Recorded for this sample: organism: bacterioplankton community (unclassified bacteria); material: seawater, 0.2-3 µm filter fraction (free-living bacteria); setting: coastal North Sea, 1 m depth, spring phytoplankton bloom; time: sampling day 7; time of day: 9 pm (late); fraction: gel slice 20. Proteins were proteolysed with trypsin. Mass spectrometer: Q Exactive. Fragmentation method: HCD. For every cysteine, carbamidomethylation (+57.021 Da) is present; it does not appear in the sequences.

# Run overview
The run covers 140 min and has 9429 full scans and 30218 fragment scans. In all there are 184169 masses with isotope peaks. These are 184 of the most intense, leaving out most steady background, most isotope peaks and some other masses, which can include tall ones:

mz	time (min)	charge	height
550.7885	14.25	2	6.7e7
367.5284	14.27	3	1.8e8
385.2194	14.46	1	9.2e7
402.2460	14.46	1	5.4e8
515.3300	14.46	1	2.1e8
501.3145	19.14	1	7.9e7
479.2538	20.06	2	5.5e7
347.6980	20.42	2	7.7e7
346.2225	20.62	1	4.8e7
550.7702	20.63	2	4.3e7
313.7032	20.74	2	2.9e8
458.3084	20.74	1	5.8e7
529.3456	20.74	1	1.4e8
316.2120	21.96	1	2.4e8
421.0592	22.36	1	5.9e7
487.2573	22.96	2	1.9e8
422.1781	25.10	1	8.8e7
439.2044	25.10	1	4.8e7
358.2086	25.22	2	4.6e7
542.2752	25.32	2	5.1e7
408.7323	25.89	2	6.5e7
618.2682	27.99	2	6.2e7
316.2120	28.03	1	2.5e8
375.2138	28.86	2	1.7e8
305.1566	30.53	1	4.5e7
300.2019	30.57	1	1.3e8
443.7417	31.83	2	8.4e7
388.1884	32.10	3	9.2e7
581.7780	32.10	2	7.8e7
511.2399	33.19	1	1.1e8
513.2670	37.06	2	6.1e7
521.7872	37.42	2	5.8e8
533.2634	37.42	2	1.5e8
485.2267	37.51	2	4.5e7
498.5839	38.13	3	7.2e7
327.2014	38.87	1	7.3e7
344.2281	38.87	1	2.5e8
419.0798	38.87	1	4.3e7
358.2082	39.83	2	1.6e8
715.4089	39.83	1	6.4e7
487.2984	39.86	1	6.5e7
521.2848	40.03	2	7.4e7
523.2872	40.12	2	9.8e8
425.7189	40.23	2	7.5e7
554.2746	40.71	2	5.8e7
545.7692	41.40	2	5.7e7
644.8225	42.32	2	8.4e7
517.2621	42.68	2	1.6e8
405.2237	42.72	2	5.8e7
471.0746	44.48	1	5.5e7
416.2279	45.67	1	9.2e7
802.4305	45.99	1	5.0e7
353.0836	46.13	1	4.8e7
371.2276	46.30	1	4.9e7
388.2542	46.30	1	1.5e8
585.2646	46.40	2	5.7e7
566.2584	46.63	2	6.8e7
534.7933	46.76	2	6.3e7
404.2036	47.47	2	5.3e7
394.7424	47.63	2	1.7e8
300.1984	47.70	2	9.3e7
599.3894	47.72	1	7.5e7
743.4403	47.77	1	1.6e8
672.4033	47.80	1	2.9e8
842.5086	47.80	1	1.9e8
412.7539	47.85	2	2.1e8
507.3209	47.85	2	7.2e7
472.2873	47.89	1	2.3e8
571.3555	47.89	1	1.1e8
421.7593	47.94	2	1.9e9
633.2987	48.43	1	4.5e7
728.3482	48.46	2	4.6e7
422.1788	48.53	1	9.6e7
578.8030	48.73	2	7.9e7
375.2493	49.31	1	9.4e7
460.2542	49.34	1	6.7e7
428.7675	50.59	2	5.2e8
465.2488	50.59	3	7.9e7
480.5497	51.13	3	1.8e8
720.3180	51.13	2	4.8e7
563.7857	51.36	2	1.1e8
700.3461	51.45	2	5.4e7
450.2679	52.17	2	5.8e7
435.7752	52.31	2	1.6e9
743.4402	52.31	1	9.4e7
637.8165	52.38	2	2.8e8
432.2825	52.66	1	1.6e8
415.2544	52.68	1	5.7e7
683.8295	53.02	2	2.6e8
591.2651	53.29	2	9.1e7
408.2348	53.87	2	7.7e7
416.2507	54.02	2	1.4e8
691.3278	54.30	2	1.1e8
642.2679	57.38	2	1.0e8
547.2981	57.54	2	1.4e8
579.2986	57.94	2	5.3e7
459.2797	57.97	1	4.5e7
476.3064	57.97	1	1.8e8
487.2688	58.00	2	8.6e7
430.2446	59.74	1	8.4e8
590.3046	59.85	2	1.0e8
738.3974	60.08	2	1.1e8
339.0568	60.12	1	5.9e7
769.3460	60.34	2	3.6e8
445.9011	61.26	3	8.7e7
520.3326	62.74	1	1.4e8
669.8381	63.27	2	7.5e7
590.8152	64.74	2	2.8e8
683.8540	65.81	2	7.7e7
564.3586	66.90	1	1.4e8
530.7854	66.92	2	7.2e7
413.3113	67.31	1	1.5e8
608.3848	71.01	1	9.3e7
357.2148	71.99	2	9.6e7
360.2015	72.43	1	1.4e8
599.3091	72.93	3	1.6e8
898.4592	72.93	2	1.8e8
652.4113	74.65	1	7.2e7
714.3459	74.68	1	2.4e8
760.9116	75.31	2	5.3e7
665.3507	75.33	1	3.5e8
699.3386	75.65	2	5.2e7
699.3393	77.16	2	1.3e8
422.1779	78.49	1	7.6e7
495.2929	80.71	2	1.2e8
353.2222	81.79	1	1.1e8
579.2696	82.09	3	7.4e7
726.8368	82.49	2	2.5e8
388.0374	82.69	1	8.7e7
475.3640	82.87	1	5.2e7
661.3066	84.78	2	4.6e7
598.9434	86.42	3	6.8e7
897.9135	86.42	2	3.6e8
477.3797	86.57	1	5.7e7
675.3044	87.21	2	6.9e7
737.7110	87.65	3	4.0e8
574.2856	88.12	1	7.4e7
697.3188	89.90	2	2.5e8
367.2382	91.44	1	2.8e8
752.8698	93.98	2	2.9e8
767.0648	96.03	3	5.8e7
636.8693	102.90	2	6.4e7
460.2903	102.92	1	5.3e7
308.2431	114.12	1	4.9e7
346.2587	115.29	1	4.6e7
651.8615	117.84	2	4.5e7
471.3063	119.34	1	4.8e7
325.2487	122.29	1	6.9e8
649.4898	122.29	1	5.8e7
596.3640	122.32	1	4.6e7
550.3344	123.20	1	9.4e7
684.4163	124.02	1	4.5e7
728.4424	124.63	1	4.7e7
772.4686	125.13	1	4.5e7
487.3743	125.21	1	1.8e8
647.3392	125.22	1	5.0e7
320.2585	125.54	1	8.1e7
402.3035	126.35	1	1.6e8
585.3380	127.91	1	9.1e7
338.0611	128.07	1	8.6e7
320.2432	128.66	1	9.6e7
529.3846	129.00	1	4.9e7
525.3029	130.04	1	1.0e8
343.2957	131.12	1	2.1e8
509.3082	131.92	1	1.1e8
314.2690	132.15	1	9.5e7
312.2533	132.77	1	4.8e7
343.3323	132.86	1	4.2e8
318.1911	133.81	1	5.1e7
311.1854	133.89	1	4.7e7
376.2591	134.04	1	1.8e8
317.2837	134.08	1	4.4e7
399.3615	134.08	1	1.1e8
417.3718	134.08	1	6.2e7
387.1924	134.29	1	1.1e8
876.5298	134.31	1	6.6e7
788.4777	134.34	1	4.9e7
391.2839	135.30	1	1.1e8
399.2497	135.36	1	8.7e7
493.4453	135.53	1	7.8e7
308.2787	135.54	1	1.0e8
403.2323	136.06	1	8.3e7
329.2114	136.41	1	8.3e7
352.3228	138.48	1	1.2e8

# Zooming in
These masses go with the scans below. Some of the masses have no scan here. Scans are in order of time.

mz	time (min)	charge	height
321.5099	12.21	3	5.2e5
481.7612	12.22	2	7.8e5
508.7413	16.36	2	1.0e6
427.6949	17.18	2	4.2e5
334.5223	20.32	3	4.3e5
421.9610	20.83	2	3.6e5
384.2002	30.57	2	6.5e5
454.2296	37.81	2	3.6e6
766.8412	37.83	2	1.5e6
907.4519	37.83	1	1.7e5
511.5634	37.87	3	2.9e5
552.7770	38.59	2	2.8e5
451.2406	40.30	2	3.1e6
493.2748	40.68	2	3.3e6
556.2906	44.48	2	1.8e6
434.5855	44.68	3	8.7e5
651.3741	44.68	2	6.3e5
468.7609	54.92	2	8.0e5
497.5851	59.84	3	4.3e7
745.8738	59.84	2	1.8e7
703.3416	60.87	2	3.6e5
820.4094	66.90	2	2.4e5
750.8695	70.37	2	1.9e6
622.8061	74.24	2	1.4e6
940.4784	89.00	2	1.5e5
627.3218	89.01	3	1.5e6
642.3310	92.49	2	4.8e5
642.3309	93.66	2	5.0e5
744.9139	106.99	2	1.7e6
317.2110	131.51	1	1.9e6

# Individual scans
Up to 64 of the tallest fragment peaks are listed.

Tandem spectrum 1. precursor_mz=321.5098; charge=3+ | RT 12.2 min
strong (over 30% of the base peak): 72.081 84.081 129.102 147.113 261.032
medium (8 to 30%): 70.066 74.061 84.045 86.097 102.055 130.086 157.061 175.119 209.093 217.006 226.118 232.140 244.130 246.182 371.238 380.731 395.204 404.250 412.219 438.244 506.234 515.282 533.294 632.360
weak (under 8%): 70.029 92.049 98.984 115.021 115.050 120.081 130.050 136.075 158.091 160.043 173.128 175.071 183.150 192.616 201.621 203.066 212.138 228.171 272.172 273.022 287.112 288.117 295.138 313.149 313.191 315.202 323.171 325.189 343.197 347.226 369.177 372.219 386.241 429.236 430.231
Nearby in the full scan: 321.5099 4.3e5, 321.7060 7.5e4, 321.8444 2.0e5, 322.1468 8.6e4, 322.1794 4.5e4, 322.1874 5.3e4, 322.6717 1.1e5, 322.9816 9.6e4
Best candidate: SDKVEGTVK - secure, 99%
Identified fragments:
- imm(V), 72.08
- y_1^2+, 74.06
- imm(E-H2O), 84.05
- imm(K-NH3), 84.08
- imm(E), 102.06
- y_1-H2O, 129.10
- y_1-NH3, 130.09
- y_1, 147.11
- a_2, 175.07
- b_2, 203.07
- y_2-H2O, 228.17
- y_2, 246.18
- internal EGT, 288.12
- b_3-H2O, 313.15
- internal DKV, 343.20
- y_3, 347.23
- y_7-NH3^2+, 372.22
- y_7^2+, 380.73
- y_4-H2O, 386.24
- y_4, 404.25
- b_4-H2O, 412.22
- y_8-H2O^2+, 429.24
- b_4, 430.23
- y_8^2+, 438.24
- y_5-H2O, 515.28
- y_5, 533.29
- y_6, 632.36

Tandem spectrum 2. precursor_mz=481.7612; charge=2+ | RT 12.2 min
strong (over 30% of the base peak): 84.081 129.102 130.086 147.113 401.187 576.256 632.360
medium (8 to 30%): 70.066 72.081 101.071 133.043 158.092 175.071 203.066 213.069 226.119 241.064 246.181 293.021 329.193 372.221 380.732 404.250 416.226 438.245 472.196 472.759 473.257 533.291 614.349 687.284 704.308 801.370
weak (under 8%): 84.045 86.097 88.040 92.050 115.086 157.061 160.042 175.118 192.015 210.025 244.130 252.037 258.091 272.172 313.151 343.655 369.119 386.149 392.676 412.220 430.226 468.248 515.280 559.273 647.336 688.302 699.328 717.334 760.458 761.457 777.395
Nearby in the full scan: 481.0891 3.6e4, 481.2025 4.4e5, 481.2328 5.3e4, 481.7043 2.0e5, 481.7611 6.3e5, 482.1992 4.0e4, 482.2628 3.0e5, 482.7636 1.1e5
The same neutral mass as scan 1, at another charge and at about the same time. The peaks in common include that scan's b_4, y_1, y_2, y_4, y_5, y_6, y_7^2+ and y_8^2+.
Best candidate: SDKVEGTVK - secure, 99%
Identified fragments:
- imm(V), 72.08
- imm(E-H2O), 84.05
- imm(K-NH3), 84.08
- imm(D), 88.04
- y_1-H2O, 129.10
- y_1-NH3, 130.09
- y_1, 147.11
- a_2, 175.07
- b_2, 203.07
- y_2, 246.18
- b_3-H2O, 313.15
- y_7-NH3^2+, 372.22
- y_7^2+, 380.73
- y_4, 404.25
- b_4-H2O, 412.22
- b_4, 430.23
- y_8^2+, 438.25
- parent-H2O^2+, 472.76
- parent-H2O^2+ isotope, 473.26
- y_5-H2O, 515.28
- y_5, 533.29
- b_5, 559.27
- y_6-H2O, 614.35
- y_6, 632.36
- b_7-H2O, 699.33
- b_7, 717.33
- y_7, 760.46

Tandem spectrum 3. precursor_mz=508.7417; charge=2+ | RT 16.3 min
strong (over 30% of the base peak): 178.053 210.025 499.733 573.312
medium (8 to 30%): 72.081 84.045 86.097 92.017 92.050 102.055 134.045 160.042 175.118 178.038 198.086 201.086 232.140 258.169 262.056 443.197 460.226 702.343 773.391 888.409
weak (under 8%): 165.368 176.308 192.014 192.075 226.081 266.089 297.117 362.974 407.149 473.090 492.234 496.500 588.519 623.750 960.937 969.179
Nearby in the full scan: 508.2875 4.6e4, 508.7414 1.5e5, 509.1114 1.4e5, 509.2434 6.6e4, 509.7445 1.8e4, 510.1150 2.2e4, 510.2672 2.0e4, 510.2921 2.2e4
Best candidate: QDAELNNGR - secure, 99%
Identified fragments:
- imm(E-H2O), 84.05
- imm(L/I), 86.10
- imm(E), 102.06
- y_1, 175.12
- b_2-H2O, 226.08
- y_2, 232.14
- b_3-H2O, 297.12
- y_4-NH3, 443.20
- y_4, 460.23
- parent-H2O^2+, 499.73
- y_5, 573.31
- y_6, 702.34
- y_7, 773.39
- y_8, 888.41

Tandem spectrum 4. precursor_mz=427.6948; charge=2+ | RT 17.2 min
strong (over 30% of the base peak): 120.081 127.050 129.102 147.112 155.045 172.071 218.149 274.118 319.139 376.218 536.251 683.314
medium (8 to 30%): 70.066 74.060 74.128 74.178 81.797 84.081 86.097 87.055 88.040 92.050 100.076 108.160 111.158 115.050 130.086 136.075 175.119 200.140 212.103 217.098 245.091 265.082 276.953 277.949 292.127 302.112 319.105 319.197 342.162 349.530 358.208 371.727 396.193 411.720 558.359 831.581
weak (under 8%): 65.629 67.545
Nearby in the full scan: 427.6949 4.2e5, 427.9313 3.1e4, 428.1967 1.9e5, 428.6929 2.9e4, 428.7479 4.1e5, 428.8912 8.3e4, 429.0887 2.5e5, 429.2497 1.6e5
Best candidate: GNFCGTAK - secure, 99%
Identified fragments:
- imm(T), 74.06
- imm(K-NH3), 84.08
- imm(N), 87.06
- imm(F), 120.08
- y_1-H2O, 129.10
- y_1-NH3, 130.09
- y_1, 147.11
- b_2-NH3, 155.05
- b_2, 172.07
- y_2-H2O, 200.14
- y_2, 218.15
- b_3-NH3, 302.11
- internal CGT, 319.11
- b_3, 319.14
- y_3, 319.20
- y_6^2+, 342.16
- y_4-H2O, 358.21
- y_4, 376.22
- y_5, 536.25
- y_6, 683.31

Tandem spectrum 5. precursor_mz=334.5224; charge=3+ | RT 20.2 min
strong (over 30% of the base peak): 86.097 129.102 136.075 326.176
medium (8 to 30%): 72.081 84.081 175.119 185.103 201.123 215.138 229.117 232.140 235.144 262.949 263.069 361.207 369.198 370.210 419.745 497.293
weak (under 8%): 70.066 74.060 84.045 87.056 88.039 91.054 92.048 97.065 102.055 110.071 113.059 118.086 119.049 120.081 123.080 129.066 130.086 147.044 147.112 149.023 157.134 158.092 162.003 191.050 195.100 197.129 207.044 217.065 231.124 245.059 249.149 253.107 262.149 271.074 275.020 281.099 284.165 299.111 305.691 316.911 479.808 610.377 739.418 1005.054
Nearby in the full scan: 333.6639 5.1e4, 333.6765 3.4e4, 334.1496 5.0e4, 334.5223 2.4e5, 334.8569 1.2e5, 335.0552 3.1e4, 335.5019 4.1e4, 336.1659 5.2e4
Best candidate: YVELKHGR - favoured, 70% / YVEIKHGR - outside chance, 30%
I/L variants: identical fragment masses.
Identified fragments for the leading candidate:
- imm(V), 72.08
- imm(E-H2O), 84.05
- imm(K-NH3), 84.08
- imm(L/I), 86.10
- imm(E), 102.06
- imm(H), 110.07
- imm(Y), 136.08
- y_1-NH3, 158.09
- y_1, 175.12
- y_3^2+, 185.10
- internal VE-CO, 201.12
- internal VE, 229.12
- y_2, 232.14
- a_2, 235.14
- y_4^2+, 249.15
- y_5^2+, 305.69
- y_6-H2O^2+, 361.21
- y_3, 369.20
- y_6^2+, 370.21
- y_7^2+, 419.75
- y_4, 497.29
- y_5, 610.38
- y_6, 739.42

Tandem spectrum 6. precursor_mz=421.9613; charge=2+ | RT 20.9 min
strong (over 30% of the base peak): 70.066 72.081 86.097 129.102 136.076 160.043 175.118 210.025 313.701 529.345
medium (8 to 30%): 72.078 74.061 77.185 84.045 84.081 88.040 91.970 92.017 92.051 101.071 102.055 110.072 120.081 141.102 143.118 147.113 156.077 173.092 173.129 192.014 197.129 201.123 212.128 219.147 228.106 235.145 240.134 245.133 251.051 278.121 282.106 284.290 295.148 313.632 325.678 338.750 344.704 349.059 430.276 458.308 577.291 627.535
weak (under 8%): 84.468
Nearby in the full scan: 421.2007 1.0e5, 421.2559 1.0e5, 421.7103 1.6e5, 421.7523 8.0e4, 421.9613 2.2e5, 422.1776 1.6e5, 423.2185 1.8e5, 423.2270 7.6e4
Best candidate: none found

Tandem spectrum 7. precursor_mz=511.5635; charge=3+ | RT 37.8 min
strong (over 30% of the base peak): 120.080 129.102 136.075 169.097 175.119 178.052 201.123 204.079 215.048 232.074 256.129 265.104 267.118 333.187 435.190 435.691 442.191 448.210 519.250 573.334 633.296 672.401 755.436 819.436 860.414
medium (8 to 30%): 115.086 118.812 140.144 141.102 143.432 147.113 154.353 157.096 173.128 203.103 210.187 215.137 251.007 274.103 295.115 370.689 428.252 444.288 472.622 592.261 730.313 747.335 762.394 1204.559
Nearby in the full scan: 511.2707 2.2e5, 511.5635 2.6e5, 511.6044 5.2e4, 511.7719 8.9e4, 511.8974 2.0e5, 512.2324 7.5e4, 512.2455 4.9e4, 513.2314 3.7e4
Best candidate: ACPASADLNNADGTR - secure, 99%
Identified fragments:
- y_1, 175.12
- a_2, 204.08
- b_2, 232.07
- internal PAS, 256.13
- internal SAD, 274.10
- y_3, 333.19
- internal PASAD, 442.19
- y_4, 448.21
- y_5, 519.25
- y_6, 633.30
- y_7-NH3, 730.31
- y_7, 747.34
- y_8, 860.41
- y_12, 1204.56

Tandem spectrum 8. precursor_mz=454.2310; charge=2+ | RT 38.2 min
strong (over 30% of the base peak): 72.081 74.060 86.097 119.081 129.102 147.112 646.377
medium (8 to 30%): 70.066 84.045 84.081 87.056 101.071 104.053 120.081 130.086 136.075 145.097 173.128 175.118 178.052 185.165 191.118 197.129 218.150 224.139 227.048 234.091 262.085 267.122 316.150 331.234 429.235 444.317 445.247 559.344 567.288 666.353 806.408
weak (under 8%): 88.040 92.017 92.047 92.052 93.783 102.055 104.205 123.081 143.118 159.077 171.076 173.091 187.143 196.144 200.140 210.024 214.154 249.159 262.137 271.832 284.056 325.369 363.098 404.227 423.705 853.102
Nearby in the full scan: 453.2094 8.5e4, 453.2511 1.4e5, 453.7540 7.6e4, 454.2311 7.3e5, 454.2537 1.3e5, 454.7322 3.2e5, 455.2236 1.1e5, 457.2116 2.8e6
Best candidate: TCSDLLAK - secure, 99%
Identified fragments:
- a_1, 74.06
- imm(K-NH3), 84.08
- imm(L/I), 86.10
- imm(D), 88.04
- y_1-H2O, 129.10
- y_1-NH3, 130.09
- y_1, 147.11
- y_2-H2O, 200.14
- y_2, 218.15
- a_2, 234.09
- b_2, 262.09
- internal SDL, 316.15
- y_3, 331.23
- internal CSD, 363.10
- internal SDLL, 429.24
- y_4, 444.32
- y_5, 559.34
- y_6, 646.38
- y_7, 806.41

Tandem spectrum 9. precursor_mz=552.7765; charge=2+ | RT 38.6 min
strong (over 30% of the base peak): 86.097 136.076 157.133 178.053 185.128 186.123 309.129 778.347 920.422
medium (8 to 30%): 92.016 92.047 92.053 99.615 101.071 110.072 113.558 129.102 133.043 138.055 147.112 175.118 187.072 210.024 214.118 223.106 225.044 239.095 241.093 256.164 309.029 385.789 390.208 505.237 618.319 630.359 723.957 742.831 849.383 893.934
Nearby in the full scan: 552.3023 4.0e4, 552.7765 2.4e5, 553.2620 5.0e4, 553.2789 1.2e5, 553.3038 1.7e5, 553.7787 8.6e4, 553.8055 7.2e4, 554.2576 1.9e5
Best candidate: LAAACLDSQR - secure, 99%
Identified fragments:
- imm(L/I), 86.10
- imm(Q), 101.07
- imm(C(cam)), 133.04
- a_2, 157.13
- y_1, 175.12
- b_2, 185.13
- internal AAA, 214.12
- b_3, 256.16
- y_3, 390.21
- y_4, 505.24
- y_5, 618.32
- y_6, 778.35
- y_7, 849.38
- y_8, 920.42

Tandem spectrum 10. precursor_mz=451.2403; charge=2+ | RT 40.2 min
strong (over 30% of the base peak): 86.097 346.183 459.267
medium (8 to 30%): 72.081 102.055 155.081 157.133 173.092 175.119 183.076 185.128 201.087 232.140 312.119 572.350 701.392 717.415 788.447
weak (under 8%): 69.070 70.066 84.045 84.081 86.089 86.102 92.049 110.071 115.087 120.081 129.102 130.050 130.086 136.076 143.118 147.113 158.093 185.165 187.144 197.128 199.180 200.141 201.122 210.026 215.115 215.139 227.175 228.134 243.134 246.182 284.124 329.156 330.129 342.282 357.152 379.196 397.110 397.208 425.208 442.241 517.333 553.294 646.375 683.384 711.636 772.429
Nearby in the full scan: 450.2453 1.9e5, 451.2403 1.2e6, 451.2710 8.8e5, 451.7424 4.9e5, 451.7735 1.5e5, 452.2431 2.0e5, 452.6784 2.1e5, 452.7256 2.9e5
Best candidate: EAELINGR - outside chance, 35% / EAELLNGR - outside chance, 30% / EAEIINGR - outside chance, 30%
I/L variants: identical fragment masses.
Identified fragments for the leading candidate:
- imm(E-H2O), 84.05
- imm(L/I), 86.10
- a_1, 102.06
- y_1-NH3, 158.09
- a_2, 173.09
- y_1, 175.12
- b_2-H2O, 183.08
- internal LI-CO, 199.18
- internal IN-CO, 200.14
- b_2, 201.09
- y_2-NH3, 215.12
- internal EL-CO, 215.14
- internal LI, 227.18
- internal IN, 228.13
- y_2, 232.14
- internal EL, 243.13
- b_3-H2O, 312.12
- y_3-NH3, 329.16
- b_3, 330.13
- y_3, 346.18
- y_4, 459.27
- y_5, 572.35
- y_6-H2O, 683.38
- y_6, 701.39
- y_7, 772.43

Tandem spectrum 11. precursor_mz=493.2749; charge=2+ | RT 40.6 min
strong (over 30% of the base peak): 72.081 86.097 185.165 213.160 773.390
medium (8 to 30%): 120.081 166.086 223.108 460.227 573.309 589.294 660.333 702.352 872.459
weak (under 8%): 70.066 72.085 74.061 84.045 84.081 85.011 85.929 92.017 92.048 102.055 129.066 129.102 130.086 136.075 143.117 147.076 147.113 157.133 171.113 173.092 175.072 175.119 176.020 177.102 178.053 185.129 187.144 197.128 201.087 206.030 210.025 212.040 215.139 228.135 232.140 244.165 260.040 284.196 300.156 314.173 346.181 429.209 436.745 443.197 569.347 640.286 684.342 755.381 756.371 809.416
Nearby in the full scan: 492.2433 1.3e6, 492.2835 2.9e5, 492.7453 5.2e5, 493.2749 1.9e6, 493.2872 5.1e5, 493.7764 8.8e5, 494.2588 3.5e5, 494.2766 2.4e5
Best candidate: LVAELNNGR - secure, 99%
Identified fragments:
- imm(V), 72.08
- imm(E-H2O), 84.05
- imm(L/I), 86.10
- imm(E), 102.06
- internal VA-CO, 143.12
- internal VA, 171.11
- internal AE-CO, 173.09
- y_1, 175.12
- a_2, 185.17
- internal AE, 201.09
- b_2, 213.16
- internal LN, 228.14
- y_2, 232.14
- b_3, 284.20
- internal VAE, 300.16
- internal AEL, 314.17
- y_3, 346.18
- y_4-NH3, 443.20
- y_4, 460.23
- y_5, 573.31
- y_6-H2O, 684.34
- y_6, 702.35
- y_7-H2O, 755.38
- y_7, 773.39
- y_8, 872.46

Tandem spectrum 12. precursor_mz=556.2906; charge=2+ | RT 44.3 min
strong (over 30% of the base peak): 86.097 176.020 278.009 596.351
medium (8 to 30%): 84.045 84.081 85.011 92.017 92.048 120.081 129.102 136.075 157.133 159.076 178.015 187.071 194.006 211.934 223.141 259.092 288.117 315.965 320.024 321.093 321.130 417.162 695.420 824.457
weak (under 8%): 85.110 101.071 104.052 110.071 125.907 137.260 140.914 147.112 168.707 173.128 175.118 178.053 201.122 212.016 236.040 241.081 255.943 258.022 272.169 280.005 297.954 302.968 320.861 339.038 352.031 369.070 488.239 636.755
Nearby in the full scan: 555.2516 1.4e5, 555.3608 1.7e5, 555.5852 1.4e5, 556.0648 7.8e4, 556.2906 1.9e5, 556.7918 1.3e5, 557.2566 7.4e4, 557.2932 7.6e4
Best candidate: TGEEVPINPR - secure, 99%
Identified fragments:
- imm(E-H2O), 84.05
- imm(L/I), 86.10
- b_2, 159.08
- y_1, 175.12
- y_2, 272.17
- b_3, 288.12
- b_4, 417.16
- y_5, 596.35
- y_6, 695.42
- y_7, 824.46

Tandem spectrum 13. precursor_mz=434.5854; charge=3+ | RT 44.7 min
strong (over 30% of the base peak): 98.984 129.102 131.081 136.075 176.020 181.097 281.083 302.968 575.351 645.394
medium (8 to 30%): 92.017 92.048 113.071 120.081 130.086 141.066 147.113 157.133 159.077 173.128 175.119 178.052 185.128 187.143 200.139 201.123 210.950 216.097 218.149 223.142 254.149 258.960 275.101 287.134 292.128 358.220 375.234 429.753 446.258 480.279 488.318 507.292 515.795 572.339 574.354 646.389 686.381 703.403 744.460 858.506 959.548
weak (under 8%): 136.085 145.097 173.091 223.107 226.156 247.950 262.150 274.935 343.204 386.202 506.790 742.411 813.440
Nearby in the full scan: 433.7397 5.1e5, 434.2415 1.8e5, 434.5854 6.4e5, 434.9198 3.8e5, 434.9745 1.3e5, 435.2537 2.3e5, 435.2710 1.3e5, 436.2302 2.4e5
Best candidate: GTLATNVAKVQ[Deamidated]AK - secure, 98%
Identified fragments:
- y_1-H2O, 129.10
- y_1-NH3, 130.09
- a_2, 131.08
- b_2-H2O, 141.07
- y_1, 147.11
- b_2, 159.08
- y_2-H2O, 200.14
- y_2-NH3, 201.12
- y_2, 218.15
- b_3-H2O, 254.15
- internal ATN, 287.13
- internal ATNV, 386.20
- y_8^2+, 429.75
- y_4, 446.26
- y_9^2+, 480.28
- y_10-H2O^2+, 506.79
- y_10-NH3^2+, 507.29
- y_10^2+, 515.80
- y_11^2+, 572.34
- y_5, 574.35
- y_6, 645.39
- y_7, 744.46
- y_8, 858.51
- y_9, 959.55

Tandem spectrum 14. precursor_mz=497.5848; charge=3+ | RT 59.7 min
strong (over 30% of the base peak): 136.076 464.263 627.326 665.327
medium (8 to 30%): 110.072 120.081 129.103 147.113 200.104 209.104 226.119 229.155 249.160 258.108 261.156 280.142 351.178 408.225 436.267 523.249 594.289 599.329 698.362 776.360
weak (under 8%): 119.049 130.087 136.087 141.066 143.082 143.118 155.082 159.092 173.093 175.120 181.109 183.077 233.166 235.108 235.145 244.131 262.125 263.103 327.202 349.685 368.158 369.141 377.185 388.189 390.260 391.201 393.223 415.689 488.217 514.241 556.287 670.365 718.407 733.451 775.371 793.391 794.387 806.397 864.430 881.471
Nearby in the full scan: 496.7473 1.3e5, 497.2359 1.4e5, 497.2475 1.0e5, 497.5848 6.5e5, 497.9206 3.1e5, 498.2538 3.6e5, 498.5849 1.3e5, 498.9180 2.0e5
Best candidate: HAAALYAQAADFNK - secure, 99%
Identified fragments:
- imm(H), 110.07
- imm(F), 120.08
- y_1-H2O, 129.10
- y_1-NH3, 130.09
- imm(Y), 136.08
- internal AA, 143.08
- y_1, 147.11
- a_2, 181.11
- internal AQ, 200.10
- b_2, 209.10
- internal YA, 235.11
- y_2-NH3, 244.13
- internal AAD, 258.11
- y_2, 261.16
- internal DF, 263.10
- b_3, 280.14
- internal AAAL, 327.20
- b_7^2+, 349.69
- b_4, 351.18
- y_7-H2O^2+, 388.19
- y_3-NH3, 391.20
- y_3, 408.23
- a_5, 436.27
- b_5, 464.26
- y_9^2+, 514.24
- y_4, 523.25
- y_5, 594.29
- a_6, 599.33
- b_6, 627.33
- y_6, 665.33
- a_7, 670.37
- b_7, 698.36
- y_7-H2O, 775.37
- y_7-NH3, 776.36
- y_7, 793.39
- y_8, 864.43

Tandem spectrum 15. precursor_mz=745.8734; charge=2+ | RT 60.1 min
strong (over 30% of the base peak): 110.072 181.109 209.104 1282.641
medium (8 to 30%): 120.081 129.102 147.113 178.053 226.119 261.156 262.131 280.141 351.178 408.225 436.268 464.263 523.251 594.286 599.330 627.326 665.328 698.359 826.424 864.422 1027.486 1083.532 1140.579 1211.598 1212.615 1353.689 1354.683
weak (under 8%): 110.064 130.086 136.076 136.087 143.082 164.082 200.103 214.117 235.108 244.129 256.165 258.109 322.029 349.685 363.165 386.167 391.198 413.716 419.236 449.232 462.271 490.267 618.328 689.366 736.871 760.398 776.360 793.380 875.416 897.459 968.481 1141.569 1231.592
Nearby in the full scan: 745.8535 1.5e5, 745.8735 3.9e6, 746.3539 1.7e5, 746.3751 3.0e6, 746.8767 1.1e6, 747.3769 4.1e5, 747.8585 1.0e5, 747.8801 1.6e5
Same neutral mass as scan 14, in a different charge state and at about the same time. Recurring here: that scan's y_1, y_2, y_3, y_4, y_5, y_6, y_7 and y_8.
Best candidate: HAAALYAQAADFNK - secure, 99%
Identified fragments:
- imm(H), 110.07
- imm(F), 120.08
- y_1-H2O, 129.10
- y_1-NH3, 130.09
- imm(Y), 136.08
- internal AA, 143.08
- y_1, 147.11
- a_2, 181.11
- internal AQ, 200.10
- b_2, 209.10
- internal AAA, 214.12
- internal YA, 235.11
- y_2-NH3, 244.13
- internal AAL, 256.17
- internal AAD, 258.11
- y_2, 261.16
- b_3-H2O, 262.13
- b_3, 280.14
- b_7^2+, 349.69
- b_4, 351.18
- internal YAQ, 363.17
- internal QAAD, 386.17
- y_3-NH3, 391.20
- y_3, 408.23
- b_8^2+, 413.72
- a_5, 436.27
- b_9^2+, 449.23
- b_5, 464.26
- y_4, 523.25
- y_5, 594.29
- a_6, 599.33
- b_6, 627.33
- y_6, 665.33
- b_7, 698.36
- parent-H2O^2+, 736.87
- y_7-NH3, 776.36
- y_7, 793.38
- b_8, 826.42
- y_8, 864.42
- b_9, 897.46
- y_9, 1027.49
- b_11, 1083.53
- y_10, 1140.58
- y_11, 1211.60
- y_12, 1282.64
- y_13, 1353.69
- y_13 isotope, 1354.68

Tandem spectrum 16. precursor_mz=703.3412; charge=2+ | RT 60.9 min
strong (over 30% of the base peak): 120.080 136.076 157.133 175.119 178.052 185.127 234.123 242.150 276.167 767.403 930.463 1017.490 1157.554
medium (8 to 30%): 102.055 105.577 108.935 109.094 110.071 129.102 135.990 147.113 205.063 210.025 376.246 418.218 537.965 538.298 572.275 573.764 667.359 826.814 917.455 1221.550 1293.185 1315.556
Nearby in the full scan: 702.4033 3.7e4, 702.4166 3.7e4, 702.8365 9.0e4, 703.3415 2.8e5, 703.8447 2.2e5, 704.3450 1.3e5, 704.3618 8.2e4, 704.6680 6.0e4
Best candidate: LAGM[Oxidation]SYTQYVTR - secure, 99%
Identified fragments:
- imm(Y), 136.08
- a_2, 157.13
- y_1, 175.12
- b_2, 185.13
- internal GM[Oxidation], 205.06
- b_3, 242.15
- y_2, 276.17
- y_4, 538.30
- y_9-H2O^2+, 573.76
- y_6, 767.40
- y_7, 930.46
- y_8, 1017.49
- y_10-CH4SO, 1157.55
- y_10, 1221.55

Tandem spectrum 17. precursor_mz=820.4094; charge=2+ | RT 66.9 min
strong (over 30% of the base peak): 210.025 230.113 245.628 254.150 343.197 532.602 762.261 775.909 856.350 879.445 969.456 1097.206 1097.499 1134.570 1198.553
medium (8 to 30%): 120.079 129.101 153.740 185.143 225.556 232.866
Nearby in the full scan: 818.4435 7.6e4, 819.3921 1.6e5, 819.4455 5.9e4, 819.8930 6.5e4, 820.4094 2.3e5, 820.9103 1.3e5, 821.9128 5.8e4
Best candidate: LTGAVTQLYNEM[Oxidation]AGR - probable, 90%
Identified fragments:
- internal TGA, 230.11
- b_3-H2O, 254.15
- b_4, 343.20
- y_7, 856.35
- y_8, 969.46
- y_9, 1097.50
- y_10, 1198.55

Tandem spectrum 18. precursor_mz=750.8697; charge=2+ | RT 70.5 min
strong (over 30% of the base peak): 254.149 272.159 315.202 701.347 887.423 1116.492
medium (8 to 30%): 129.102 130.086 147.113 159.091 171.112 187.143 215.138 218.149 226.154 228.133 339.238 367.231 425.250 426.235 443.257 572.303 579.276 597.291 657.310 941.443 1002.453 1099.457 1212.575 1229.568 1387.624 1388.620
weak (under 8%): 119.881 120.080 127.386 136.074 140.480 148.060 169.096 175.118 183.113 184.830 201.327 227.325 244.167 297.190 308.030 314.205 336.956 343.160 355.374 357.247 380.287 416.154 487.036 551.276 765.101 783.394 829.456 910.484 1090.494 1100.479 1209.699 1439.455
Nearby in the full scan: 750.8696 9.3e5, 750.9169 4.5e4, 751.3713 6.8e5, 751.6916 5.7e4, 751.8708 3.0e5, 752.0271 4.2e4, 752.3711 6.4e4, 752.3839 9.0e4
Best candidate: LGTLNDWEEQPAK - secure, 99%
Identified fragments:
- y_1-H2O, 129.10
- y_1-NH3, 130.09
- y_1, 147.11
- imm(W), 159.09
- internal PA, 169.10
- b_2, 171.11
- internal TL-CO, 187.14
- internal TL, 215.14
- y_2, 218.15
- internal LN, 228.13
- a_3, 244.17
- b_3-H2O, 254.15
- b_3, 272.16
- y_3-H2O, 297.19
- y_3, 315.20
- internal LND, 343.16
- b_4-H2O, 367.23
- internal NDW, 416.15
- y_4-H2O, 425.25
- y_4-NH3, 426.24
- y_4, 443.26
- y_5, 572.30
- b_6-NH3, 597.29
- y_11-NH3^2+, 657.31
- y_6, 701.35
- y_7, 887.42
- y_8, 1002.45
- y_9-NH3, 1099.46
- y_9, 1116.49
- y_10, 1229.57

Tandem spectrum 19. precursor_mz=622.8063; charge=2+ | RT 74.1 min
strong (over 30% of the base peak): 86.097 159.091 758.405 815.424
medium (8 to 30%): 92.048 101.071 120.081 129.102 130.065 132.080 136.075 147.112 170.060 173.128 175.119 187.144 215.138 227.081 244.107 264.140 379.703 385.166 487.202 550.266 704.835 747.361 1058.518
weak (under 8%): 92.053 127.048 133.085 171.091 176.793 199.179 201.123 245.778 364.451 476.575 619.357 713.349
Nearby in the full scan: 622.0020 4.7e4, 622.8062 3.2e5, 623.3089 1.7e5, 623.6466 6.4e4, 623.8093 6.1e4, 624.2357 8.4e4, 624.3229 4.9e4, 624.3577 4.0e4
Best candidate: WGWGPSVQAEK - secure, 99%
Identified fragments:
- imm(Q), 101.07
- y_1-H2O, 129.10
- y_1, 147.11
- imm(W), 159.09
- b_2, 244.11
- y_7^2+, 379.70
- b_4, 487.20
- y_7, 758.41
- y_8, 815.42
- y_10, 1058.52

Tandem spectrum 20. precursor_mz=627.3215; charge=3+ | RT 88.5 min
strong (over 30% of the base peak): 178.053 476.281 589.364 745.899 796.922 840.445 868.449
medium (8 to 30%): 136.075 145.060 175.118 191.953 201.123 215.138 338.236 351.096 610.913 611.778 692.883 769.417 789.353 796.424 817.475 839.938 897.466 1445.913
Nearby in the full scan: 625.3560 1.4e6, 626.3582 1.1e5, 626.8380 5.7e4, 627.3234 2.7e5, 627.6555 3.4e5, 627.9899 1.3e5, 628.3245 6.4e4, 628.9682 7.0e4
Best candidate: SGGSTGERPFSDIITSIR - probable, 90%
Identified fragments:
- b_2, 145.06
- y_1, 175.12
- internal SI, 201.12
- internal IT, 215.14
- y_4, 476.28
- y_5, 589.36
- y_13^2+, 745.90
- y_14^2+, 796.42
- y_7, 817.48
- y_15^2+, 839.94
- y_15^2+ isotope, 840.45
- y_16^2+, 868.45

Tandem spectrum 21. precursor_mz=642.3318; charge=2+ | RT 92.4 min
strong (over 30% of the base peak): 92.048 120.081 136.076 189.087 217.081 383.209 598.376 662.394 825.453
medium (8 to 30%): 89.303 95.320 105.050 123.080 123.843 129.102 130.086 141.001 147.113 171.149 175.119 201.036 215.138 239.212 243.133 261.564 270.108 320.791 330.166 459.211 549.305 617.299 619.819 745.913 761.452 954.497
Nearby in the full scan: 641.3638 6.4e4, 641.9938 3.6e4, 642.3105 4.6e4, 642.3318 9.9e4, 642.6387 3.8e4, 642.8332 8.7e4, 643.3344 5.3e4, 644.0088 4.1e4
Best candidate: SEIEYLAM[Oxidation]LAK - secure, 99%
Identified fragments:
- y_1-H2O, 129.10
- y_1-NH3, 130.09
- imm(Y), 136.08
- y_1, 147.11
- a_2, 189.09
- internal EI-CO, 215.14
- b_2, 217.08
- internal EI, 243.13
- b_3, 330.17
- b_4, 459.21
- y_5, 549.31
- y_6, 662.39
- y_7-CH4SO, 761.45
- y_7, 825.45
- y_8, 954.50

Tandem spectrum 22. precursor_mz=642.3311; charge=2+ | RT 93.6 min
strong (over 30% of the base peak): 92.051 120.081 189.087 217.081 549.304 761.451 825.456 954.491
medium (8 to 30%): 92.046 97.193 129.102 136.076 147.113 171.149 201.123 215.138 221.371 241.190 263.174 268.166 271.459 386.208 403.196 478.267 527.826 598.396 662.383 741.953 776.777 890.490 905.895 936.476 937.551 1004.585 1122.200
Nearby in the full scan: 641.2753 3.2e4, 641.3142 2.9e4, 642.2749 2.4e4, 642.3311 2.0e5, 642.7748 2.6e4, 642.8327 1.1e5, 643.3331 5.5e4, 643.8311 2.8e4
Same precursor as scan 21. Shared peaks include that scan's b_2, y_1, y_5, y_6, y_7 and y_8.
Best candidate: SEIEYLAM[Oxidation]LAK - secure, 99%
Identified fragments:
- y_1-H2O, 129.10
- imm(Y), 136.08
- y_1, 147.11
- a_2, 189.09
- y_2-NH3, 201.12
- b_2, 217.08
- internal AM[Oxidation]LA, 403.20
- y_4, 478.27
- y_5, 549.30
- y_6, 662.38
- y_7-CH4SO, 761.45
- y_7, 825.46
- y_8-CH4SO, 890.49
- y_8-H2O, 936.48
- y_8, 954.49

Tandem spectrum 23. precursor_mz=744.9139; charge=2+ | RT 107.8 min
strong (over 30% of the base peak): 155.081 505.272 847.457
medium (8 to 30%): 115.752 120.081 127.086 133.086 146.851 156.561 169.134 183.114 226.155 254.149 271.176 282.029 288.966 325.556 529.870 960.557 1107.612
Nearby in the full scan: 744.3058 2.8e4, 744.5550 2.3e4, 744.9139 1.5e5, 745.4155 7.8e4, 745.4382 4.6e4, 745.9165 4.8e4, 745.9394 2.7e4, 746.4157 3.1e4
Best candidate: GPVQFITQIPNFK - secure, 99%
Identified fragments:
- imm(F), 120.08
- a_2, 127.09
- b_2, 155.08
- a_3, 226.16
- b_3, 254.15
- y_4, 505.27
- y_7, 847.46
- y_8, 960.56
- y_9, 1107.61

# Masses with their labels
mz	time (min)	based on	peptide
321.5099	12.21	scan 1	SDKVEGTVK
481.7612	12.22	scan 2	SDKVEGTVK
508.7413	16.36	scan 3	QDAELNNGR
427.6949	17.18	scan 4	GNFCGTAK
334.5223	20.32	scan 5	YVELKHGR (I or L uncertain)
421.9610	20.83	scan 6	unlabelled
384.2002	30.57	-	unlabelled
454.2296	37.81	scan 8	TCSDLLAK
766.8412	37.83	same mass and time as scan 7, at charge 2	ACPASADLNNADGTR
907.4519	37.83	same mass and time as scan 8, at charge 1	TCSDLLAK
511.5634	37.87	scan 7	ACPASADLNNADGTR
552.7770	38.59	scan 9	LAAACLDSQR
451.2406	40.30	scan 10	EAELINGR (I or L uncertain)
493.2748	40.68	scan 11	LVAELNNGR
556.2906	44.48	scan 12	TGEEVPINPR
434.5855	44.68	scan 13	GTLATNVAKVQ[Deamidated]AK
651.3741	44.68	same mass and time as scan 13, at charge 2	GTLATNVAKVQ[Deamidated]AK
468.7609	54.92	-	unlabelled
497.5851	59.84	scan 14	HAAALYAQAADFNK
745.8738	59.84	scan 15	HAAALYAQAADFNK
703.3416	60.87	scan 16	LAGM[Oxidation]SYTQYVTR
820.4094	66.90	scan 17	LTGAVTQLYNEM[Oxidation]AGR
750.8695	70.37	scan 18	LGTLNDWEEQPAK
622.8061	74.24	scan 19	WGWGPSVQAEK
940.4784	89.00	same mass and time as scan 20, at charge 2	SGGSTGERPFSDIITSIR
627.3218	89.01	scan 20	SGGSTGERPFSDIITSIR
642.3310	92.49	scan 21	SEIEYLAM[Oxidation]LAK
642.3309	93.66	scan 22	SEIEYLAM[Oxidation]LAK
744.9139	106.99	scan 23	GPVQFITQIPNFK
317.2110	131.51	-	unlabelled